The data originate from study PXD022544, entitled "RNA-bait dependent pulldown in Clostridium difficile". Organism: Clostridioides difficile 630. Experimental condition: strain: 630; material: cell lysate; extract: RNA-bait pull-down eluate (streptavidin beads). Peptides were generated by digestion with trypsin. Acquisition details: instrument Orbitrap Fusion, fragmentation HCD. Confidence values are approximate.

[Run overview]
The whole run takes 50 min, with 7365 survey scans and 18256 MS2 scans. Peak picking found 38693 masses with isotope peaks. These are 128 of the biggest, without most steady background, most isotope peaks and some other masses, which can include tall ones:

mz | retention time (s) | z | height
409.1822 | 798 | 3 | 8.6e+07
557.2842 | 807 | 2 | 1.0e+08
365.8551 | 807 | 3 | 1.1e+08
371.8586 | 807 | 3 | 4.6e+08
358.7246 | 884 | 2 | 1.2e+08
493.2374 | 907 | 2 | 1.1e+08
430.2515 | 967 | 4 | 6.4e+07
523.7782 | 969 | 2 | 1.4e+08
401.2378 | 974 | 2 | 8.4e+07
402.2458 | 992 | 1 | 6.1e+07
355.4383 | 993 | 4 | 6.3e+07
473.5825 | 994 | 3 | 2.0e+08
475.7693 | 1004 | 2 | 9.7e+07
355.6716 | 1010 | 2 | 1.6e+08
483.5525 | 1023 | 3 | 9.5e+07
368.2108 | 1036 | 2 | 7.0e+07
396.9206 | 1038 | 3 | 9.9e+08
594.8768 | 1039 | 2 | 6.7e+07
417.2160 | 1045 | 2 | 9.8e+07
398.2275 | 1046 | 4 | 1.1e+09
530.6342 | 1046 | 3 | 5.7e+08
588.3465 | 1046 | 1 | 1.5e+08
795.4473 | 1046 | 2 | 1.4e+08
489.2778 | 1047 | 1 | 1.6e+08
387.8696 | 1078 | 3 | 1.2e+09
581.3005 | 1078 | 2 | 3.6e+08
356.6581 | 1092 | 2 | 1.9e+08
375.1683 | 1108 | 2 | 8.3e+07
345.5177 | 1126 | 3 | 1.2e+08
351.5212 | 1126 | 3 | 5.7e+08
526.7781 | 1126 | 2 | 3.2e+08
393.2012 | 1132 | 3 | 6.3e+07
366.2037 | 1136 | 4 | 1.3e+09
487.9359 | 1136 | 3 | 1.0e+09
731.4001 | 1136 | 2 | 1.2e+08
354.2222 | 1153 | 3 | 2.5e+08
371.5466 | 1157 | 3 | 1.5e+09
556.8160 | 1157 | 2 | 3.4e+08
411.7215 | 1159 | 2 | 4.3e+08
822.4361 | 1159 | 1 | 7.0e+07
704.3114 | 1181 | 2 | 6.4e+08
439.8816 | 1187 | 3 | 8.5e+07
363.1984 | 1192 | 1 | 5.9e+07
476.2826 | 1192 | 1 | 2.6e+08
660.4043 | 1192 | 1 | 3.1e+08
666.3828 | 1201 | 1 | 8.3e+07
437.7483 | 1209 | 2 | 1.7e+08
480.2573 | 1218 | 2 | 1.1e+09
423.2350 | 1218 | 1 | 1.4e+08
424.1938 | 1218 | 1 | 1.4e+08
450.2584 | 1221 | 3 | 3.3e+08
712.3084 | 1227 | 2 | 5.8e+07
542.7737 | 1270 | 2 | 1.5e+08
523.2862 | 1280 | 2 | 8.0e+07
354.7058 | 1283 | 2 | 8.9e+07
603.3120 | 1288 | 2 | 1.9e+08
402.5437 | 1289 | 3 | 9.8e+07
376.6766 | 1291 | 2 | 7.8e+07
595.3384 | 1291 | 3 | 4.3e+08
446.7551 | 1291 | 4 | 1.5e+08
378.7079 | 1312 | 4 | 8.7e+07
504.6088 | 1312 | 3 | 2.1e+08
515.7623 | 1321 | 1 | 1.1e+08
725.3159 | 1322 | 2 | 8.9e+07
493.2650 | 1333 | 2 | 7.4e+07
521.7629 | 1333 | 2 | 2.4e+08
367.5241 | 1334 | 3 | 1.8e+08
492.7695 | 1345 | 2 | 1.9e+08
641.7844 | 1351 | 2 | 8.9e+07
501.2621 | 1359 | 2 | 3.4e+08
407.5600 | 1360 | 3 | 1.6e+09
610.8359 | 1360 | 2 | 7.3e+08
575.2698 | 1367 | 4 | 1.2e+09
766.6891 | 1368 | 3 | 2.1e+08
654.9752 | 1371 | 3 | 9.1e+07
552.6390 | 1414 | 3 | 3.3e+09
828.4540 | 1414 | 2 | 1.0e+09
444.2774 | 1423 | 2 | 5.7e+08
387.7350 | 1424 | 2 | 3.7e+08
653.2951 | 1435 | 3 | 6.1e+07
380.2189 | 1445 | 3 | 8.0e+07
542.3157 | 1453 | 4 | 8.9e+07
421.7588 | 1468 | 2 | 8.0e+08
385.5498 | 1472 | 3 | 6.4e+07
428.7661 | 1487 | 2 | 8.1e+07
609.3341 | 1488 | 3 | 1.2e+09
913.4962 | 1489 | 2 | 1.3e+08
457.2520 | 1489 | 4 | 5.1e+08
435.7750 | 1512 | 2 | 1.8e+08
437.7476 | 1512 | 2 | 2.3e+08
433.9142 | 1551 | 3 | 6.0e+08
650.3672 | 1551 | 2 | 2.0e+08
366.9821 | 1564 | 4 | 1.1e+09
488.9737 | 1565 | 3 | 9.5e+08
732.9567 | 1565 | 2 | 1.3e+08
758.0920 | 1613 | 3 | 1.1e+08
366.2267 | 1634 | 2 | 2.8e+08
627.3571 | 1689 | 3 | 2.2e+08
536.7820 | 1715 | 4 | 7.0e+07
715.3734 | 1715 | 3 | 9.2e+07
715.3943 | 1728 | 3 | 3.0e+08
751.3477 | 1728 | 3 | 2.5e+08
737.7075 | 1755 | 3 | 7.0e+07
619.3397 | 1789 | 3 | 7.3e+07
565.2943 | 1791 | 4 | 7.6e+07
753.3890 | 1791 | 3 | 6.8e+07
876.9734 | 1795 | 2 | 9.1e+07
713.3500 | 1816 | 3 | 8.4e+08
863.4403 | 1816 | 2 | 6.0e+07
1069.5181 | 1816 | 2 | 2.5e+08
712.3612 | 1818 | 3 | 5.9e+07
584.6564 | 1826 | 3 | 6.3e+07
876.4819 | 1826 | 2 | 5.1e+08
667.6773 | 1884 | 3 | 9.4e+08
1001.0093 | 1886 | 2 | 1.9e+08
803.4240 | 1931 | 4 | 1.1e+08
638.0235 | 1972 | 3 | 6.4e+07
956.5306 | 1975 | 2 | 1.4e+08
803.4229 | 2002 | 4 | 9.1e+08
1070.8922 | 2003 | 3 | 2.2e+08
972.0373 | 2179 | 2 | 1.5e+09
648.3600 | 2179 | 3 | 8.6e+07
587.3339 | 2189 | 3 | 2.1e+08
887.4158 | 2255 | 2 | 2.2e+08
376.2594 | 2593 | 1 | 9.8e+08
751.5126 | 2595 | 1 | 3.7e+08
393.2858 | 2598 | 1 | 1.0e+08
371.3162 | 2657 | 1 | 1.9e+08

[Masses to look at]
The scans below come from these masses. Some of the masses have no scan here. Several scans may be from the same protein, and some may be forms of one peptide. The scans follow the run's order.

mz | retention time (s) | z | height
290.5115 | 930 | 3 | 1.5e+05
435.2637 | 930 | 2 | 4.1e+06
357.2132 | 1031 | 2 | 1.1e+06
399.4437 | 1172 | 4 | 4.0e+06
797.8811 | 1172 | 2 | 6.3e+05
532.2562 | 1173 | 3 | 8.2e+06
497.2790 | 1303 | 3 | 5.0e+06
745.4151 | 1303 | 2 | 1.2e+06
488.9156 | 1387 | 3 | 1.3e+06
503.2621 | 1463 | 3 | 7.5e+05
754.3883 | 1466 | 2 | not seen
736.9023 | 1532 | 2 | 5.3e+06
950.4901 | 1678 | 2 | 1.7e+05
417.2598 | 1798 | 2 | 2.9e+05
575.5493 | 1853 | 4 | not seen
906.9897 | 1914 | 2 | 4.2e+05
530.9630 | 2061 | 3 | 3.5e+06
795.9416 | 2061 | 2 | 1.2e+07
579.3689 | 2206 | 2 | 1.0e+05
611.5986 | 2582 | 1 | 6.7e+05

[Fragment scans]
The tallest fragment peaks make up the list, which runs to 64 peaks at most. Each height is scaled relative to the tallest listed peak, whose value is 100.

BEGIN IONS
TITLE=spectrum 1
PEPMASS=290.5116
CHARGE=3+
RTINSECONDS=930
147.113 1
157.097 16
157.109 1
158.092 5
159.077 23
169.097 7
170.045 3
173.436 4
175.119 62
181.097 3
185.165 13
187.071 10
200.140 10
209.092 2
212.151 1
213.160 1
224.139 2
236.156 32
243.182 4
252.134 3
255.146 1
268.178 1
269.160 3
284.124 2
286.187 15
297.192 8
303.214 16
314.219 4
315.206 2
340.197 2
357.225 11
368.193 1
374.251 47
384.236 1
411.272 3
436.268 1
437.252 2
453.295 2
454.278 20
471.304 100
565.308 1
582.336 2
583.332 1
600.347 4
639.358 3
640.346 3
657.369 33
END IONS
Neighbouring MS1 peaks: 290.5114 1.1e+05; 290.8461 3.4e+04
Fragment matches: 175.119 is y1+ +R; 303.214 is y2+ +K; 374.251 is y3+ +A; 471.304 is y4+ +P; 236.156 is y4++; 600.347 is y5+ +E; 657.369 is y6+ +G; 213.160 is b2+ +IV; 157.109 is y1-H2O+; 158.092 is y1-NH3+; 286.187 is y2-NH3+; 357.225 is y3-NH3+; 453.295 is y4-H2O+; 454.278 is y4-NH3+; 582.336 is y5-H2O+; 639.358 is y6-H2O+; 640.346 is y6-NH3+; 185.165 is a2+; 157.097 is internal-VG; 159.077 is internal-GE-CO; 169.097 is internal-PA; 187.071 is internal-GE; 200.140 is internal-AK; 284.124 is internal-GEP; 297.192 is internal-PAK
Interpretation: IVGEPAKR
Reliability: secure, 99%
Runners-up: nothing close

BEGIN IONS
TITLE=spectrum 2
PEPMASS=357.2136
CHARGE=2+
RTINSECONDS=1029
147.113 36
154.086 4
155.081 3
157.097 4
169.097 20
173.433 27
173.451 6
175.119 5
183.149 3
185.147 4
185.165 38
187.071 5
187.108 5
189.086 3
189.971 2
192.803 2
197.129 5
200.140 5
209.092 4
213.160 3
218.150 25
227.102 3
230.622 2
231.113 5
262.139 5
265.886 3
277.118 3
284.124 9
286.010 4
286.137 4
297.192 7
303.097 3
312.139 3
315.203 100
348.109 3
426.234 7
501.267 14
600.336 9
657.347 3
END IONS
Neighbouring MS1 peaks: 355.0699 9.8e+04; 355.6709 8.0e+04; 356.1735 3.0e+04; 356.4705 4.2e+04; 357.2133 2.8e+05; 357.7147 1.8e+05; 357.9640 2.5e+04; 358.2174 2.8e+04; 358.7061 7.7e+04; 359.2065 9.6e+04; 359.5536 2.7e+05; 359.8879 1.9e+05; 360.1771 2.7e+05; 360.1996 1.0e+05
Relative to scan 1, this peptide measures about 156.10 Da lighter. Shared peaks include that scan's b2+. Shifted by that mass: that scan's y2+ to 147.113 (y1+ here), y3+ to 218.150 (y2+ here), y4+ to 315.203 (y3+ here), y6+ to 501.267 (y5+ here).
Fragment matches: 147.113 is y1+ +K; 218.150 is y2+ +A; 315.203 is y3+ +P; 501.267 is y5+ +GE; 600.336 is y6+ +V; 213.160 is b2+ +IV; 200.140 is y2-H2O+; 297.192 is y3-H2O+; 426.234 is y4-H2O+; 185.165 is a2+; 157.097 is internal-VG; 169.097 is internal-PA; 187.071 is internal-GE; 209.092 is internal-EP-H2O; 227.102 is internal-EP; 284.124 is internal-GEP; 286.137 is internal-VGE
Interpretation: IVGEPAK
Reliability: probable, 95%
Runners-up: nothing close

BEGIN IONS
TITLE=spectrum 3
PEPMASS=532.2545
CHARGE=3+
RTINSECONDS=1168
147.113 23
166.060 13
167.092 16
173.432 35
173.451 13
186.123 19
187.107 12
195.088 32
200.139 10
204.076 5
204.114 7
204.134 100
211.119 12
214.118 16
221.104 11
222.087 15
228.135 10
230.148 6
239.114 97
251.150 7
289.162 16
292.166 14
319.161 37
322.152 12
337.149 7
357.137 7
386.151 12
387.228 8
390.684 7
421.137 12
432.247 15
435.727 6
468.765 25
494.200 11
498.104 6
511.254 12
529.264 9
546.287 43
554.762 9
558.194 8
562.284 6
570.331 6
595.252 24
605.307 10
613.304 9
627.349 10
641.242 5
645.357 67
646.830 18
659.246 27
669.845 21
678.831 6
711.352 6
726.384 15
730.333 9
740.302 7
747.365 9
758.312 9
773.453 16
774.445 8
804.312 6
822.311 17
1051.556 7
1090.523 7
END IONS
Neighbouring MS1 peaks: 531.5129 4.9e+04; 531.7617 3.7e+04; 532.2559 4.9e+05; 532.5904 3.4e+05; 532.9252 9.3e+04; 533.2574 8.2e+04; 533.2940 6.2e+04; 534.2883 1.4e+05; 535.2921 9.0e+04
Fragment matches: 147.113 is y1+ +K; 204.134 is y2+ +G; 319.161 is y3+ +D; 432.247 is y4+ +I; 546.287 is y5+ +N; 645.357 is y6+ +V; 773.453 is y7+ +K; 387.228 is y7++; 468.765 is y8++ +Y; 1051.556 is y9+ +D; 605.307 is y11++ +GT; 678.831 is y12++ +M[Oxidation]; 747.365 is y13++ +H; 239.114 is b2+ +TH; 386.151 is b3+ +M[Oxidation]; 222.087 is b4++ +G; 659.246 is b6+ +TD; 822.311 is b7+ +Y; 186.123 is y2-H2O+; 187.107 is y2-NH3+; 529.264 is y5-NH3+; 627.349 is y6-H2O+; 646.830 is y12-CH4SO++; 221.104 is b2-H2O+; 322.152 is b3-CH4SO+; 595.252 is b6-CH4SO+; 641.242 is b6-H2O+; 758.312 is b7-CH4SO+; 804.312 is b7-H2O+; 211.119 is a2+; 200.139 is internal-NI-CO; 214.118 is internal-VN; 228.135 is internal-NI; 292.166 is internal-YK; 421.137 is internal-M[Oxidation]GTD
Interpretation: THM[Oxidation]GTDYKVNIDGK
Reliability: secure, 99%
Runners-up: nothing close

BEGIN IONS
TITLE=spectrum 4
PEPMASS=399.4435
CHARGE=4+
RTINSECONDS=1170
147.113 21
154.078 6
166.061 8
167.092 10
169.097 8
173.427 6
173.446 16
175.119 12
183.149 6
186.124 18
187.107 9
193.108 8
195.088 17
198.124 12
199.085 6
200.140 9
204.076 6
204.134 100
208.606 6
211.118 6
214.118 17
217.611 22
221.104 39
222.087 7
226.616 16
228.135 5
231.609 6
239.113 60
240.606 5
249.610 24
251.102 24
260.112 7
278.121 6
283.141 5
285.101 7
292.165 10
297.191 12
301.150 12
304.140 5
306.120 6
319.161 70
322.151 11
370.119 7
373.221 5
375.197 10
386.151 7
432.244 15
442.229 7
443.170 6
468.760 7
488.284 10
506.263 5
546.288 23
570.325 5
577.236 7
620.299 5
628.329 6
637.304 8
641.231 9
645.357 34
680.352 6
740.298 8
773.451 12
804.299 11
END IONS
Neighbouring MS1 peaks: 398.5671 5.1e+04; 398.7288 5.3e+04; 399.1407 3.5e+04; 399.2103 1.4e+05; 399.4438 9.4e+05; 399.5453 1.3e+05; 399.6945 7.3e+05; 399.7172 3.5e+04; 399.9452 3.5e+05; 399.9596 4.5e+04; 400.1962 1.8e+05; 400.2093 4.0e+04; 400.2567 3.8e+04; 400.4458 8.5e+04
The same neutral mass as scan 3, at another charge and at about the same time. The peaks in common include scan 3's y1+, y2+, y3+, y4+, y5+, y6+, y7+ and y8++.
Fragment matches: 147.113 is y1+ +K; 204.134 is y2+ +G; 319.161 is y3+ +D; 432.244 is y4+ +I; 546.288 is y5+ +N; 645.357 is y6+ +V; 773.451 is y7+ +K; 468.760 is y8++ +Y; 239.113 is b2+ +TH; 386.151 is b3+ +M[Oxidation]; 443.170 is b4+ +G; 222.087 is b4++; 186.124 is y2-H2O+; 187.107 is y2-NH3+; 301.150 is y3-H2O+; 628.329 is y6-NH3+; 221.104 is b2-H2O+; 322.151 is b3-CH4SO+; 641.231 is b6-H2O+; 804.299 is b7-H2O+; 211.118 is a2+; 200.140 is internal-NI-CO; 214.118 is internal-VN; 228.135 is internal-NI; 285.101 is internal-HM[Oxidation]; 292.165 is internal-YK; 442.229 is internal-VNID; 506.263 is internal-DYKV
Interpretation: THM[Oxidation]GTDYKVNIDGK
Reliability: secure, 99%
Runners-up: nothing close

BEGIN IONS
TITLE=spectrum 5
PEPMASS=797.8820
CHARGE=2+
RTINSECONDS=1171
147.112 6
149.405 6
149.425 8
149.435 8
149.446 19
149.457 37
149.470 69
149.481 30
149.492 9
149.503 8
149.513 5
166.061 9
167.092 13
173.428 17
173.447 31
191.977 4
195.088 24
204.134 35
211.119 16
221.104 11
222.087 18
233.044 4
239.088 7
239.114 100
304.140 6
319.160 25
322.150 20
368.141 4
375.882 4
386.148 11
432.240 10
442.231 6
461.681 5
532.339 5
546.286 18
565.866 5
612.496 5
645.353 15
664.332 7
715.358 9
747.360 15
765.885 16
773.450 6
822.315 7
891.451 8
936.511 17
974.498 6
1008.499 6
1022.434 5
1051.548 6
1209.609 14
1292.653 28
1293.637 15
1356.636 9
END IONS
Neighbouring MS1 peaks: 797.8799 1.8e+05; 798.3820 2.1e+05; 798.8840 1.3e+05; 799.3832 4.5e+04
The same neutral mass as scan 4, in a different charge state and at about the same time. Shared peaks include scan 4's b3+, y1+, y2+, y3+, y4+, y5+, y6+ and y7+.
Fragment matches: 147.112 is y1+ +K; 204.134 is y2+ +G; 319.160 is y3+ +D; 432.240 is y4+ +I; 546.286 is y5+ +N; 645.353 is y6+ +V; 773.450 is y7+ +K; 936.511 is y8+ +Y; 1051.548 is y9+ +D; 1209.609 is y11+ +GT; 1356.636 is y12+ +M[Oxidation]; 747.360 is y13++ +H; 239.114 is b2+ +TH; 386.148 is b3+ +M[Oxidation]; 822.315 is b7+; 1292.653 is y12-CH4SO+; 715.358 is y13-CH4SO++; 221.104 is b2-H2O+; 322.150 is b3-CH4SO+; 368.141 is b3-H2O+; 211.119 is a2+; 442.231 is internal-VNID
Interpretation: THM[Oxidation]GTDYKVNIDGK
Reliability: secure, 99%
Runners-up: nothing close

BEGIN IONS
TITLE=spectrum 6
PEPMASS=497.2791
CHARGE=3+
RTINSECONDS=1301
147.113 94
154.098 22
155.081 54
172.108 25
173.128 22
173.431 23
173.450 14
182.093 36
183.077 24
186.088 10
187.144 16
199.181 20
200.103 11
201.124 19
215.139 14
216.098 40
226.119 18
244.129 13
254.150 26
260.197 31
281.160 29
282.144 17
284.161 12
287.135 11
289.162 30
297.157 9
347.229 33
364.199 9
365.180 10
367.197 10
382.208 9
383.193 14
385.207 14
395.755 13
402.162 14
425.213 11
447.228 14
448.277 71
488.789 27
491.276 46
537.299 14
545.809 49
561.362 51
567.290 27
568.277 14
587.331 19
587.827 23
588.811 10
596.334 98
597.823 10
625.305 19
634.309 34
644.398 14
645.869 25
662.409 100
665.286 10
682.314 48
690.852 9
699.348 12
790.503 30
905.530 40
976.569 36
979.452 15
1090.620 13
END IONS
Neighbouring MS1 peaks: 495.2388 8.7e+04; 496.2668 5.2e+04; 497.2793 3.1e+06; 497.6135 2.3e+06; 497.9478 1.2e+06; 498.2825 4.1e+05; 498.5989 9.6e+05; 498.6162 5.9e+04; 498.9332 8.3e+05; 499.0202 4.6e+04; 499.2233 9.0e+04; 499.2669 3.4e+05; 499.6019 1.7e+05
Fragment matches: 147.113 is y1+ +K; 260.197 is y2+ +I; 347.229 is y3+ +S; 448.277 is y4+ +T; 561.362 is y5+ +I; 662.409 is y6+ +T; 790.503 is y7+ +K; 395.755 is y7++; 905.530 is y8+ +D; 976.569 is y9+ +A; 488.789 is y9++; 1090.620 is y10+ +N; 545.809 is y10++; 596.334 is y11++ +T; 645.869 is y12++ +V; 200.103 is b2+ +QA; 644.398 is y6-H2O+; 537.299 is y10-NH3++; 587.331 is y11-H2O++; 182.093 is b2-H2O+; 183.077 is b2-NH3+; 281.160 is b3-H2O+; 282.144 is b3-NH3+; 382.208 is b4-H2O+; 383.193 is b4-NH3+; 567.290 is b6-H2O+; 568.277 is b6-NH3+; 682.314 is b7-H2O+; 172.108 is a2+; 491.276 is precursor-H2O+++; 173.128 is internal-VT-CO; 186.088 is internal-NA; 187.144 is internal-TI-CO; 201.124 is internal-VT; 215.139 is internal-TI; 216.098 is internal-TN; 244.129 is internal-DK; 287.135 is internal-TNA; 402.162 is internal-TNAD; 587.827 is y11-H2O++ M+1
Interpretation: QAVTNADKTITSIK
Reliability: secure, 99%
Runners-up: nothing close

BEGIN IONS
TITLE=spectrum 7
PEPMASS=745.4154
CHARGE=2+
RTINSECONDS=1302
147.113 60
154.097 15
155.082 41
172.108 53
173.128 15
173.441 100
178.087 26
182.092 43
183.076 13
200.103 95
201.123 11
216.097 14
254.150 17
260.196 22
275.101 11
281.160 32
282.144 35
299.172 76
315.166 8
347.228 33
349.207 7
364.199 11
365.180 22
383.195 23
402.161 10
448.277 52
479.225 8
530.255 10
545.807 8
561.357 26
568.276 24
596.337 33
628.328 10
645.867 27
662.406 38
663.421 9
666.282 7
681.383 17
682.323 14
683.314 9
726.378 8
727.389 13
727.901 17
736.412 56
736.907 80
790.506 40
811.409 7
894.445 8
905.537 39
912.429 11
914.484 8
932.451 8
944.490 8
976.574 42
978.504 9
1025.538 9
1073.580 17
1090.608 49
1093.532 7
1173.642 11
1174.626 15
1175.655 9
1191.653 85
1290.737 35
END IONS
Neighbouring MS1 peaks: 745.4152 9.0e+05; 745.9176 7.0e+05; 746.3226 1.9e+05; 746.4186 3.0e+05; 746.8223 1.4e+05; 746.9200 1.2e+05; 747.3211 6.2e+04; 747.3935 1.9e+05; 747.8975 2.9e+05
The same neutral mass as scan 6, at another charge and at about the same time. The peaks in common include scan 6's y6+, y7+, y8+, y9+, y10+, y10++, y11++ and y12++.
Fragment matches: 147.113 is y1+ +K; 260.196 is y2+ +I; 347.228 is y3+ +S; 448.277 is y4+ +T; 561.357 is y5+ +I; 662.406 is y6+ +T; 790.506 is y7+ +K; 905.537 is y8+ +D; 976.574 is y9+ +A; 1090.608 is y10+ +N; 545.807 is y10++; 1191.653 is y11+ +T; 596.337 is y11++; 1290.737 is y12+ +V; 645.867 is y12++; 681.383 is y13++ +A; 200.103 is b2+ +QA; 299.172 is b3+ +V; 1073.580 is y10-NH3+; 1173.642 is y11-H2O+; 1174.626 is y11-NH3+; 182.092 is b2-H2O+; 183.076 is b2-NH3+; 281.160 is b3-H2O+; 282.144 is b3-NH3+; 383.195 is b4-NH3+; 568.276 is b6-NH3+; 682.323 is b7-H2O+; 811.409 is b8-NH3+; 912.429 is b9-NH3+; 1025.538 is b10-NH3+; 172.108 is a2+; 736.412 is precursor-H2O++; 736.907 is precursor-NH3++; 173.128 is internal-VT-CO; 201.123 is internal-VT; 216.097 is internal-TN; 315.166 is internal-VTN; 402.161 is internal-TNAD
Interpretation: QAVTNADKTITSIK
Reliability: secure, 99%
Runners-up: nothing close

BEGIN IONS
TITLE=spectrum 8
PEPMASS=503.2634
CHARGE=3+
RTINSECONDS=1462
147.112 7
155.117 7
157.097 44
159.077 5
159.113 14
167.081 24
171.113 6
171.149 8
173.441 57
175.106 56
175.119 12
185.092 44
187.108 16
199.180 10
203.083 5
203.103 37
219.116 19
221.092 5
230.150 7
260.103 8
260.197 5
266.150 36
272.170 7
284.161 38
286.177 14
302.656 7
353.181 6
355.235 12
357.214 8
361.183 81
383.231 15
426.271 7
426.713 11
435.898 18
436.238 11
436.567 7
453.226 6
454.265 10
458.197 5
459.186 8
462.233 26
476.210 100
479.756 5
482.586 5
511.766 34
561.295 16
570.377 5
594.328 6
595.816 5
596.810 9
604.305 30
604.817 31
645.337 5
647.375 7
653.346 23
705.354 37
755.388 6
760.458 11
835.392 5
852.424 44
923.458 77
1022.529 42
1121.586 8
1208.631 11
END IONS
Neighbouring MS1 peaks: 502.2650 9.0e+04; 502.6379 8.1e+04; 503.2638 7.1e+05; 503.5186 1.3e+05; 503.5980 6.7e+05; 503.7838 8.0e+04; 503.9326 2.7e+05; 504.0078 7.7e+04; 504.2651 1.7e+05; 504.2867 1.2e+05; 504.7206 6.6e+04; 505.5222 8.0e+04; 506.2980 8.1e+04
Fragment matches: 175.119 is y1+ +R; 361.183 is y3+ +GE; 476.210 is y4+ +D; 604.305 is y5+ +K; 302.656 is y5++; 705.354 is y6+ +T; 353.181 is y6++; 852.424 is y7+ +F; 426.713 is y7++; 923.458 is y8+ +A; 462.233 is y8++; 1022.529 is y9+ +V; 511.766 is y9++; 1121.586 is y10+ +V; 561.295 is y10++; 1208.631 is y11+ +S; 604.817 is y11++; 653.346 is y12++ +P; 435.898 is y12+++; 203.103 is b2+ +TT; 458.197 is y4-H2O+; 459.186 is y4-NH3+; 835.392 is y7-NH3+; 453.226 is y8-H2O++; 595.816 is y11-H2O++; 185.092 is b2-H2O+; 175.106 is a2+; 159.113 is internal-SV-CO; 171.113 is internal-VA; 187.108 is internal-SV; 230.150 is internal-TK; 266.150 is internal-PSV-H2O; 284.161 is internal-PSV; 286.177 is internal-SVV; 357.214 is internal-SVVA; 383.231 is internal-PSVV; 454.265 is internal-PSVVA
Interpretation: TTPSVVAFTKDGER
Reliability: secure, 99%
Runners-up: nothing close

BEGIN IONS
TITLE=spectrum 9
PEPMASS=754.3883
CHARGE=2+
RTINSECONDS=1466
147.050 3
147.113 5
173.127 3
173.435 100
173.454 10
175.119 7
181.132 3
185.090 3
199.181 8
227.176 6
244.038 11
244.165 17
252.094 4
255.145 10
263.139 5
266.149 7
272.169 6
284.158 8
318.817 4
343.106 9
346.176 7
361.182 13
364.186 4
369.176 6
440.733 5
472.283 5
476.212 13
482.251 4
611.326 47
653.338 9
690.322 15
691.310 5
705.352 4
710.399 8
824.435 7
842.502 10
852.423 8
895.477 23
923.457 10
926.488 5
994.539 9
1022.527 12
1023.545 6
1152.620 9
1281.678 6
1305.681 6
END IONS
The same neutral mass as scan 8, at another charge and at about the same time. Shared peaks include scan 8's y1+, y3+, y4+, y6+, y7+, y8+, y9+ and y12++.
Fragment matches: 175.119 is y1+ +R; 361.182 is y3+ +GE; 476.212 is y4+ +D; 705.352 is y6+ +TK; 852.423 is y7+ +F; 923.457 is y8+ +A; 1022.527 is y9+ +V; 1305.681 is y12+ +PSV; 653.338 is y12++; 185.090 is b2-H2O+; 369.176 is b4-H2O+
Interpretation: TTPSVVAFTKDGER
Reliability: secure, 99%
Runners-up: nothing close

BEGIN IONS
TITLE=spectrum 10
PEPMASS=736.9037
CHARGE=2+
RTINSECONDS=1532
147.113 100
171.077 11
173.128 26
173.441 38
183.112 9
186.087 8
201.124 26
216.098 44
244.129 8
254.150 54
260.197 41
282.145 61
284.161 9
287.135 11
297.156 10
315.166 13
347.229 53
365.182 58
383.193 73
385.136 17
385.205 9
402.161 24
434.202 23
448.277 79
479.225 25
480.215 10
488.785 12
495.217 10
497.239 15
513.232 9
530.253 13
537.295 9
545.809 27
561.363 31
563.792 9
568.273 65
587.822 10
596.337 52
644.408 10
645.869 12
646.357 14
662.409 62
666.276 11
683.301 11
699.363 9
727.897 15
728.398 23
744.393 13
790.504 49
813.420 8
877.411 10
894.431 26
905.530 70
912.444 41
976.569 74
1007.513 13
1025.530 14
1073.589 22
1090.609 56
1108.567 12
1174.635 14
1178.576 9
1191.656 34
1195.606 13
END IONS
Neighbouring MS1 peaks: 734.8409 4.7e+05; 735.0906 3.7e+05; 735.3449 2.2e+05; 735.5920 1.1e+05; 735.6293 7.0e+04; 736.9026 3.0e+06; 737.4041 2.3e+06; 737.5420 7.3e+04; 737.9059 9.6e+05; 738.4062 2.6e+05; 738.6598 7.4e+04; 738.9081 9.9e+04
Compared with scan 6, this peptide measures about 17.02 Da lighter. Recurring here: that scan's y7+, y8+, y9+, y9++, y10+, y10++, y11++ and y12++.
Fragment matches: 147.113 is y1+ +K; 260.197 is y2+ +I; 347.229 is y3+ +S; 448.277 is y4+ +T; 561.363 is y5+ +I; 662.409 is y6+ +T; 790.504 is y7+ +K; 905.530 is y8+ +D; 976.569 is y9+ +A; 488.785 is y9++; 1090.609 is y10+ +N; 545.809 is y10++; 1191.656 is y11+ +T; 596.337 is y11++; 645.869 is y12++ +V; 282.145 is b3+ +[Gln->pyro-Glu]-QAV; 383.193 is b4+ +T; 497.239 is b5+ +N; 568.273 is b6+ +A; 683.301 is b7+ +D; 912.444 is b9+ +KT; 1025.530 is b10+ +I; 563.792 is b11++ +T; 1073.589 is y10-NH3+; 537.295 is y10-NH3++; 1174.635 is y11-NH3+; 587.822 is y11-NH3++; 365.182 is b4-H2O+; 479.225 is b5-H2O+; 480.215 is b5-NH3+; 666.276 is b7-NH3+; 894.431 is b9-H2O+; 1007.513 is b10-H2O+; 1108.567 is b11-H2O+; 1195.606 is b12-H2O+; 254.150 is a3+; 727.897 is precursor-H2O++; 173.128 is internal-VT-CO; 183.112 is internal-VT-H2O; 186.087 is internal-NA; 201.124 is internal-VT; 216.098 is internal-TN; 244.129 is internal-DK; 287.135 is internal-TNA; 297.156 is internal-VTN-H2O; 315.166 is internal-VTN; 402.161 is internal-TNAD; 728.398 is precursor-H2O++ M+1
Interpretation: [Gln->pyro-Glu]-QAVTNADKTITSIK
Reliability: secure, 99%
Runners-up: nothing close

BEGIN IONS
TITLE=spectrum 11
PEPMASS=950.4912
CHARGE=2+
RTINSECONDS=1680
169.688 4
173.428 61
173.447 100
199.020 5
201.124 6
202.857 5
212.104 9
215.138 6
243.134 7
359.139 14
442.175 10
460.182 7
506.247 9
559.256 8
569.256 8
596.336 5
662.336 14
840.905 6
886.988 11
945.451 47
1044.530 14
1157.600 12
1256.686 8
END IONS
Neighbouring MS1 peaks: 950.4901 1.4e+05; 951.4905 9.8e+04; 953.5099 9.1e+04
Fragment matches: 506.247 is y4+; 662.336 is y6+ +GV; 945.451 is y9+ +PAD; 1044.530 is y10+ +V; 1157.600 is y11+ +L; 1256.686 is y12+ +V; 359.139 is internal-PNM[Oxidation]; 559.256 is internal-PNM[Oxidation]TV; 569.256 is internal-PADGVE
Interpretation: AIPNM[Oxidation]TVLVPADGVETEK
Reliability: probable, 90%
Runners-up: nothing close

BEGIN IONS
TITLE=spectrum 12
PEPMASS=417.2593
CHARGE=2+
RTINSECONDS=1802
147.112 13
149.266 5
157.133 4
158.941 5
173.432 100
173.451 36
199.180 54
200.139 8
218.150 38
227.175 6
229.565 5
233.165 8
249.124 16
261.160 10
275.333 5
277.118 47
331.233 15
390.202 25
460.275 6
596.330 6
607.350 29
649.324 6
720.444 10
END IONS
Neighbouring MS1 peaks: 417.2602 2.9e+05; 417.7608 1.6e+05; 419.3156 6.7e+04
Fragment matches: 147.112 is y1+ +K; 218.150 is y2+ +A; 331.233 is y3+ +I; 460.275 is y4+ +E; 607.350 is y5+ +F; 227.175 is b2+ +II; 200.139 is y2-H2O+; 199.180 is a2+; 390.202 is internal-IFE
Interpretation: IIFEIAK
Reliability: secure, 99%
Runners-up: nothing close

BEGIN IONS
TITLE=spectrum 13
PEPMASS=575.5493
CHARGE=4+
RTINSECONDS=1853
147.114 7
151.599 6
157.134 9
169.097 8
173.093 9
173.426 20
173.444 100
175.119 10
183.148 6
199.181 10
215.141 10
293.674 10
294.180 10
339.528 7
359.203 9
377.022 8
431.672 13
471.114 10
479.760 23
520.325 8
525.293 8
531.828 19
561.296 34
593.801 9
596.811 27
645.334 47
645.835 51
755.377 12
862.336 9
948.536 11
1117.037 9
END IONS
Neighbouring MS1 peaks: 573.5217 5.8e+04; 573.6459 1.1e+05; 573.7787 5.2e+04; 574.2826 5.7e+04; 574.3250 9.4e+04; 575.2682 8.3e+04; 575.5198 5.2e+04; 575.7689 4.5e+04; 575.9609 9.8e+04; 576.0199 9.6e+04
Fragment matches: no assignments
Interpretation: no reliable match

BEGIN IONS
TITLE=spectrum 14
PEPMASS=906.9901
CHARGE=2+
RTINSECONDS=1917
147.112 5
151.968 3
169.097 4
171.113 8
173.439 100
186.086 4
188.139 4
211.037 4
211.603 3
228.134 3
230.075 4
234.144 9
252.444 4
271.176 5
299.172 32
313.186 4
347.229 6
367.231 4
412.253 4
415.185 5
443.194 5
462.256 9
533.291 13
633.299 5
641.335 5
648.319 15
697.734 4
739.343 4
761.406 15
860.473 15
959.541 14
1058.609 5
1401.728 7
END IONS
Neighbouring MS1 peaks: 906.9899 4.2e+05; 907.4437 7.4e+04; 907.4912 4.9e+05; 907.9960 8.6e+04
Fragment matches: 147.112 is y1+ +K; 234.144 is y2+ +S; 347.229 is y3+ +L; 462.256 is y4+ +D; 533.291 is y5+ +A; 648.319 is y6+ +D; 761.406 is y7+ +L; 860.473 is y8+ +V; 959.541 is y9+ +V; 1058.609 is y10+ +V; 1401.728 is y13+ +NDN; 171.113 is b2+ +LG; 299.172 is b3+ +Q; 412.253 is b4+ +I; 271.176 is a3+; 186.086 is internal-GQ; 228.134 is internal-IN; 230.075 is internal-ND; 313.186 is internal-NVV; 415.185 is internal-LDAD
Interpretation: LGQINDNVVVLDADLSK
Reliability: secure, 99%
Runners-up: nothing close

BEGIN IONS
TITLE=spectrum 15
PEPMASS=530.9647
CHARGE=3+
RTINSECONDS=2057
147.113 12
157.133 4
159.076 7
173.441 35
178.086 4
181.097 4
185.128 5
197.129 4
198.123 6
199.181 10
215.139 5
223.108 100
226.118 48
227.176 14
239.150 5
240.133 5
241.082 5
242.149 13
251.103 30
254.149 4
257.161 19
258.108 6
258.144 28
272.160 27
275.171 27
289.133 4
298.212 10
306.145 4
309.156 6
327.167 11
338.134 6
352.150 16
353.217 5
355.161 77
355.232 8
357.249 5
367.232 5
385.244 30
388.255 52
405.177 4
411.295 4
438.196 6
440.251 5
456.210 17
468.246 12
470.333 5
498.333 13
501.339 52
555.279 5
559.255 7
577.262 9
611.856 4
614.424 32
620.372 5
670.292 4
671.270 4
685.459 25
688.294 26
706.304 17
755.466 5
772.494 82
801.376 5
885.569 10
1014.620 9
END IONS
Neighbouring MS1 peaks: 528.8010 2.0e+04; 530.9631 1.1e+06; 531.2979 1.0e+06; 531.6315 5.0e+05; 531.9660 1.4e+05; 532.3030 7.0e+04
Fragment matches: 147.113 is y1+ +K; 275.171 is y2+ +Q; 388.255 is y3+ +L; 501.339 is y4+ +I; 614.424 is y5+ +I; 685.459 is y6+ +A; 772.494 is y7+ +S; 885.569 is y8+ +I; 1014.620 is y9+ +E; 620.372 is y11++ +PQ; 251.103 is b2+ +SY; 352.150 is b3+ +T; 577.262 is b5+ +PQ; 706.304 is b6+ +E; 257.161 is y2-H2O+; 258.144 is y2-NH3+; 755.466 is y7-NH3+; 611.856 is y11-NH3++; 559.255 is b5-H2O+; 688.294 is b6-H2O+; 801.376 is b7-H2O+; 223.108 is a2+; 157.133 is internal-AI-CO; 159.076 is internal-SA; 185.128 is internal-AI; 198.123 is internal-PQ-CO; 199.181 is internal-II-CO; 226.118 is internal-PQ; 227.176 is internal-II; 242.149 is internal-LQ; 254.149 is internal-ISA-H2O; 258.108 is internal-QE; 272.160 is internal-ISA; 298.212 is internal-AII; 309.156 is internal-TPQ-H2O; 327.167 is internal-TPQ; 355.161 is internal-PQE; 355.232 is internal-ILQ; 385.244 is internal-ISAI; 411.295 is internal-AIIL; 456.210 is internal-TPQE; 468.246 is internal-PQEI; 555.279 is internal-PQEIS
Interpretation: SYTPQEISAIILQK
Reliability: secure, 99%
Runners-up: nothing close

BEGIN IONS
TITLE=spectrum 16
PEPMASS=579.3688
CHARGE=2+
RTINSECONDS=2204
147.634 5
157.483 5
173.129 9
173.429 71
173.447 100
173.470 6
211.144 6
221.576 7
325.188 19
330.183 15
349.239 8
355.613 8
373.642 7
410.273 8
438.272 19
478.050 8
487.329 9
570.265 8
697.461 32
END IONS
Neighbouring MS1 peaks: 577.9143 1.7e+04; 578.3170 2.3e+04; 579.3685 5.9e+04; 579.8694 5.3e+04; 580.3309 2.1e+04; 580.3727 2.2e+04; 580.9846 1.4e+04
Fragment matches: 487.329 is y4+; 697.461 is y6+ +PL; 349.239 is y6++; 330.183 is b3-H2O+; 173.129 is a2+; 325.188 is internal-PLN; 438.272 is internal-LPLN
Interpretation: VTFLPLNIIK
Reliability: uncertain, 60%
Runners-up: anything else (uncertain, 40%)

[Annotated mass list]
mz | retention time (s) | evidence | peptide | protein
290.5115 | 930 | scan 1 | IVGEPAKR | dnaK
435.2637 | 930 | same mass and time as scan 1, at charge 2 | IVGEPAKR | dnaK
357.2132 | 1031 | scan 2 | IVGEPAK | dnaK
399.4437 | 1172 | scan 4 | THM[Oxidation]GTDYKVNIDGK | dnaK
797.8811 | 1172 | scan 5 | THM[Oxidation]GTDYKVNIDGK | dnaK
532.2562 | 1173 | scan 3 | THM[Oxidation]GTDYKVNIDGK | dnaK
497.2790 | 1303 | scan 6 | QAVTNADKTITSIK | dnaK
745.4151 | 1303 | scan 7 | QAVTNADKTITSIK | dnaK
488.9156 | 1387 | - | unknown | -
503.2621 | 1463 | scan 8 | TTPSVVAFTKDGER | dnaK
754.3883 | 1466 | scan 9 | TTPSVVAFTKDGER | dnaK
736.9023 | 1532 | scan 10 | [Gln->pyro-Glu]-QAVTNADKTITSIK | dnaK
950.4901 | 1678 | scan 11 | AIPNM[Oxidation]TVLVPADGVETEK | tkt2
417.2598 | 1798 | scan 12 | IIFEIAK | tkt2
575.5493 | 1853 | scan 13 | unknown | -
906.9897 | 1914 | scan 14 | LGQINDNVVVLDADLSK | tkt2
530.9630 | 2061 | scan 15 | SYTPQEISAIILQK | dnaK
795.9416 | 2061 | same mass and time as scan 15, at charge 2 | SYTPQEISAIILQK | dnaK
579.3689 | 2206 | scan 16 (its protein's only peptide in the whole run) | VTFLPLNIIK (uncertain) | smc, if the peptide is right (rests on one peptide)
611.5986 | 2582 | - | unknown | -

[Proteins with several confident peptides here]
- Scans 1, 2, 3, 4, 5, 6, 7, 8, 9, 10 and 15: 6 peptides of Chaperone protein DnaK (dnaK, Q182E8). These scans cover residues 35-98 of its 615 residues.
- Scans 11, 12 and 14: 3 peptides of Transketolase, pyridine binding subunit (tkt2, Q180V8). These scans cover residues 17-33 and 129-153 of its 313 residues.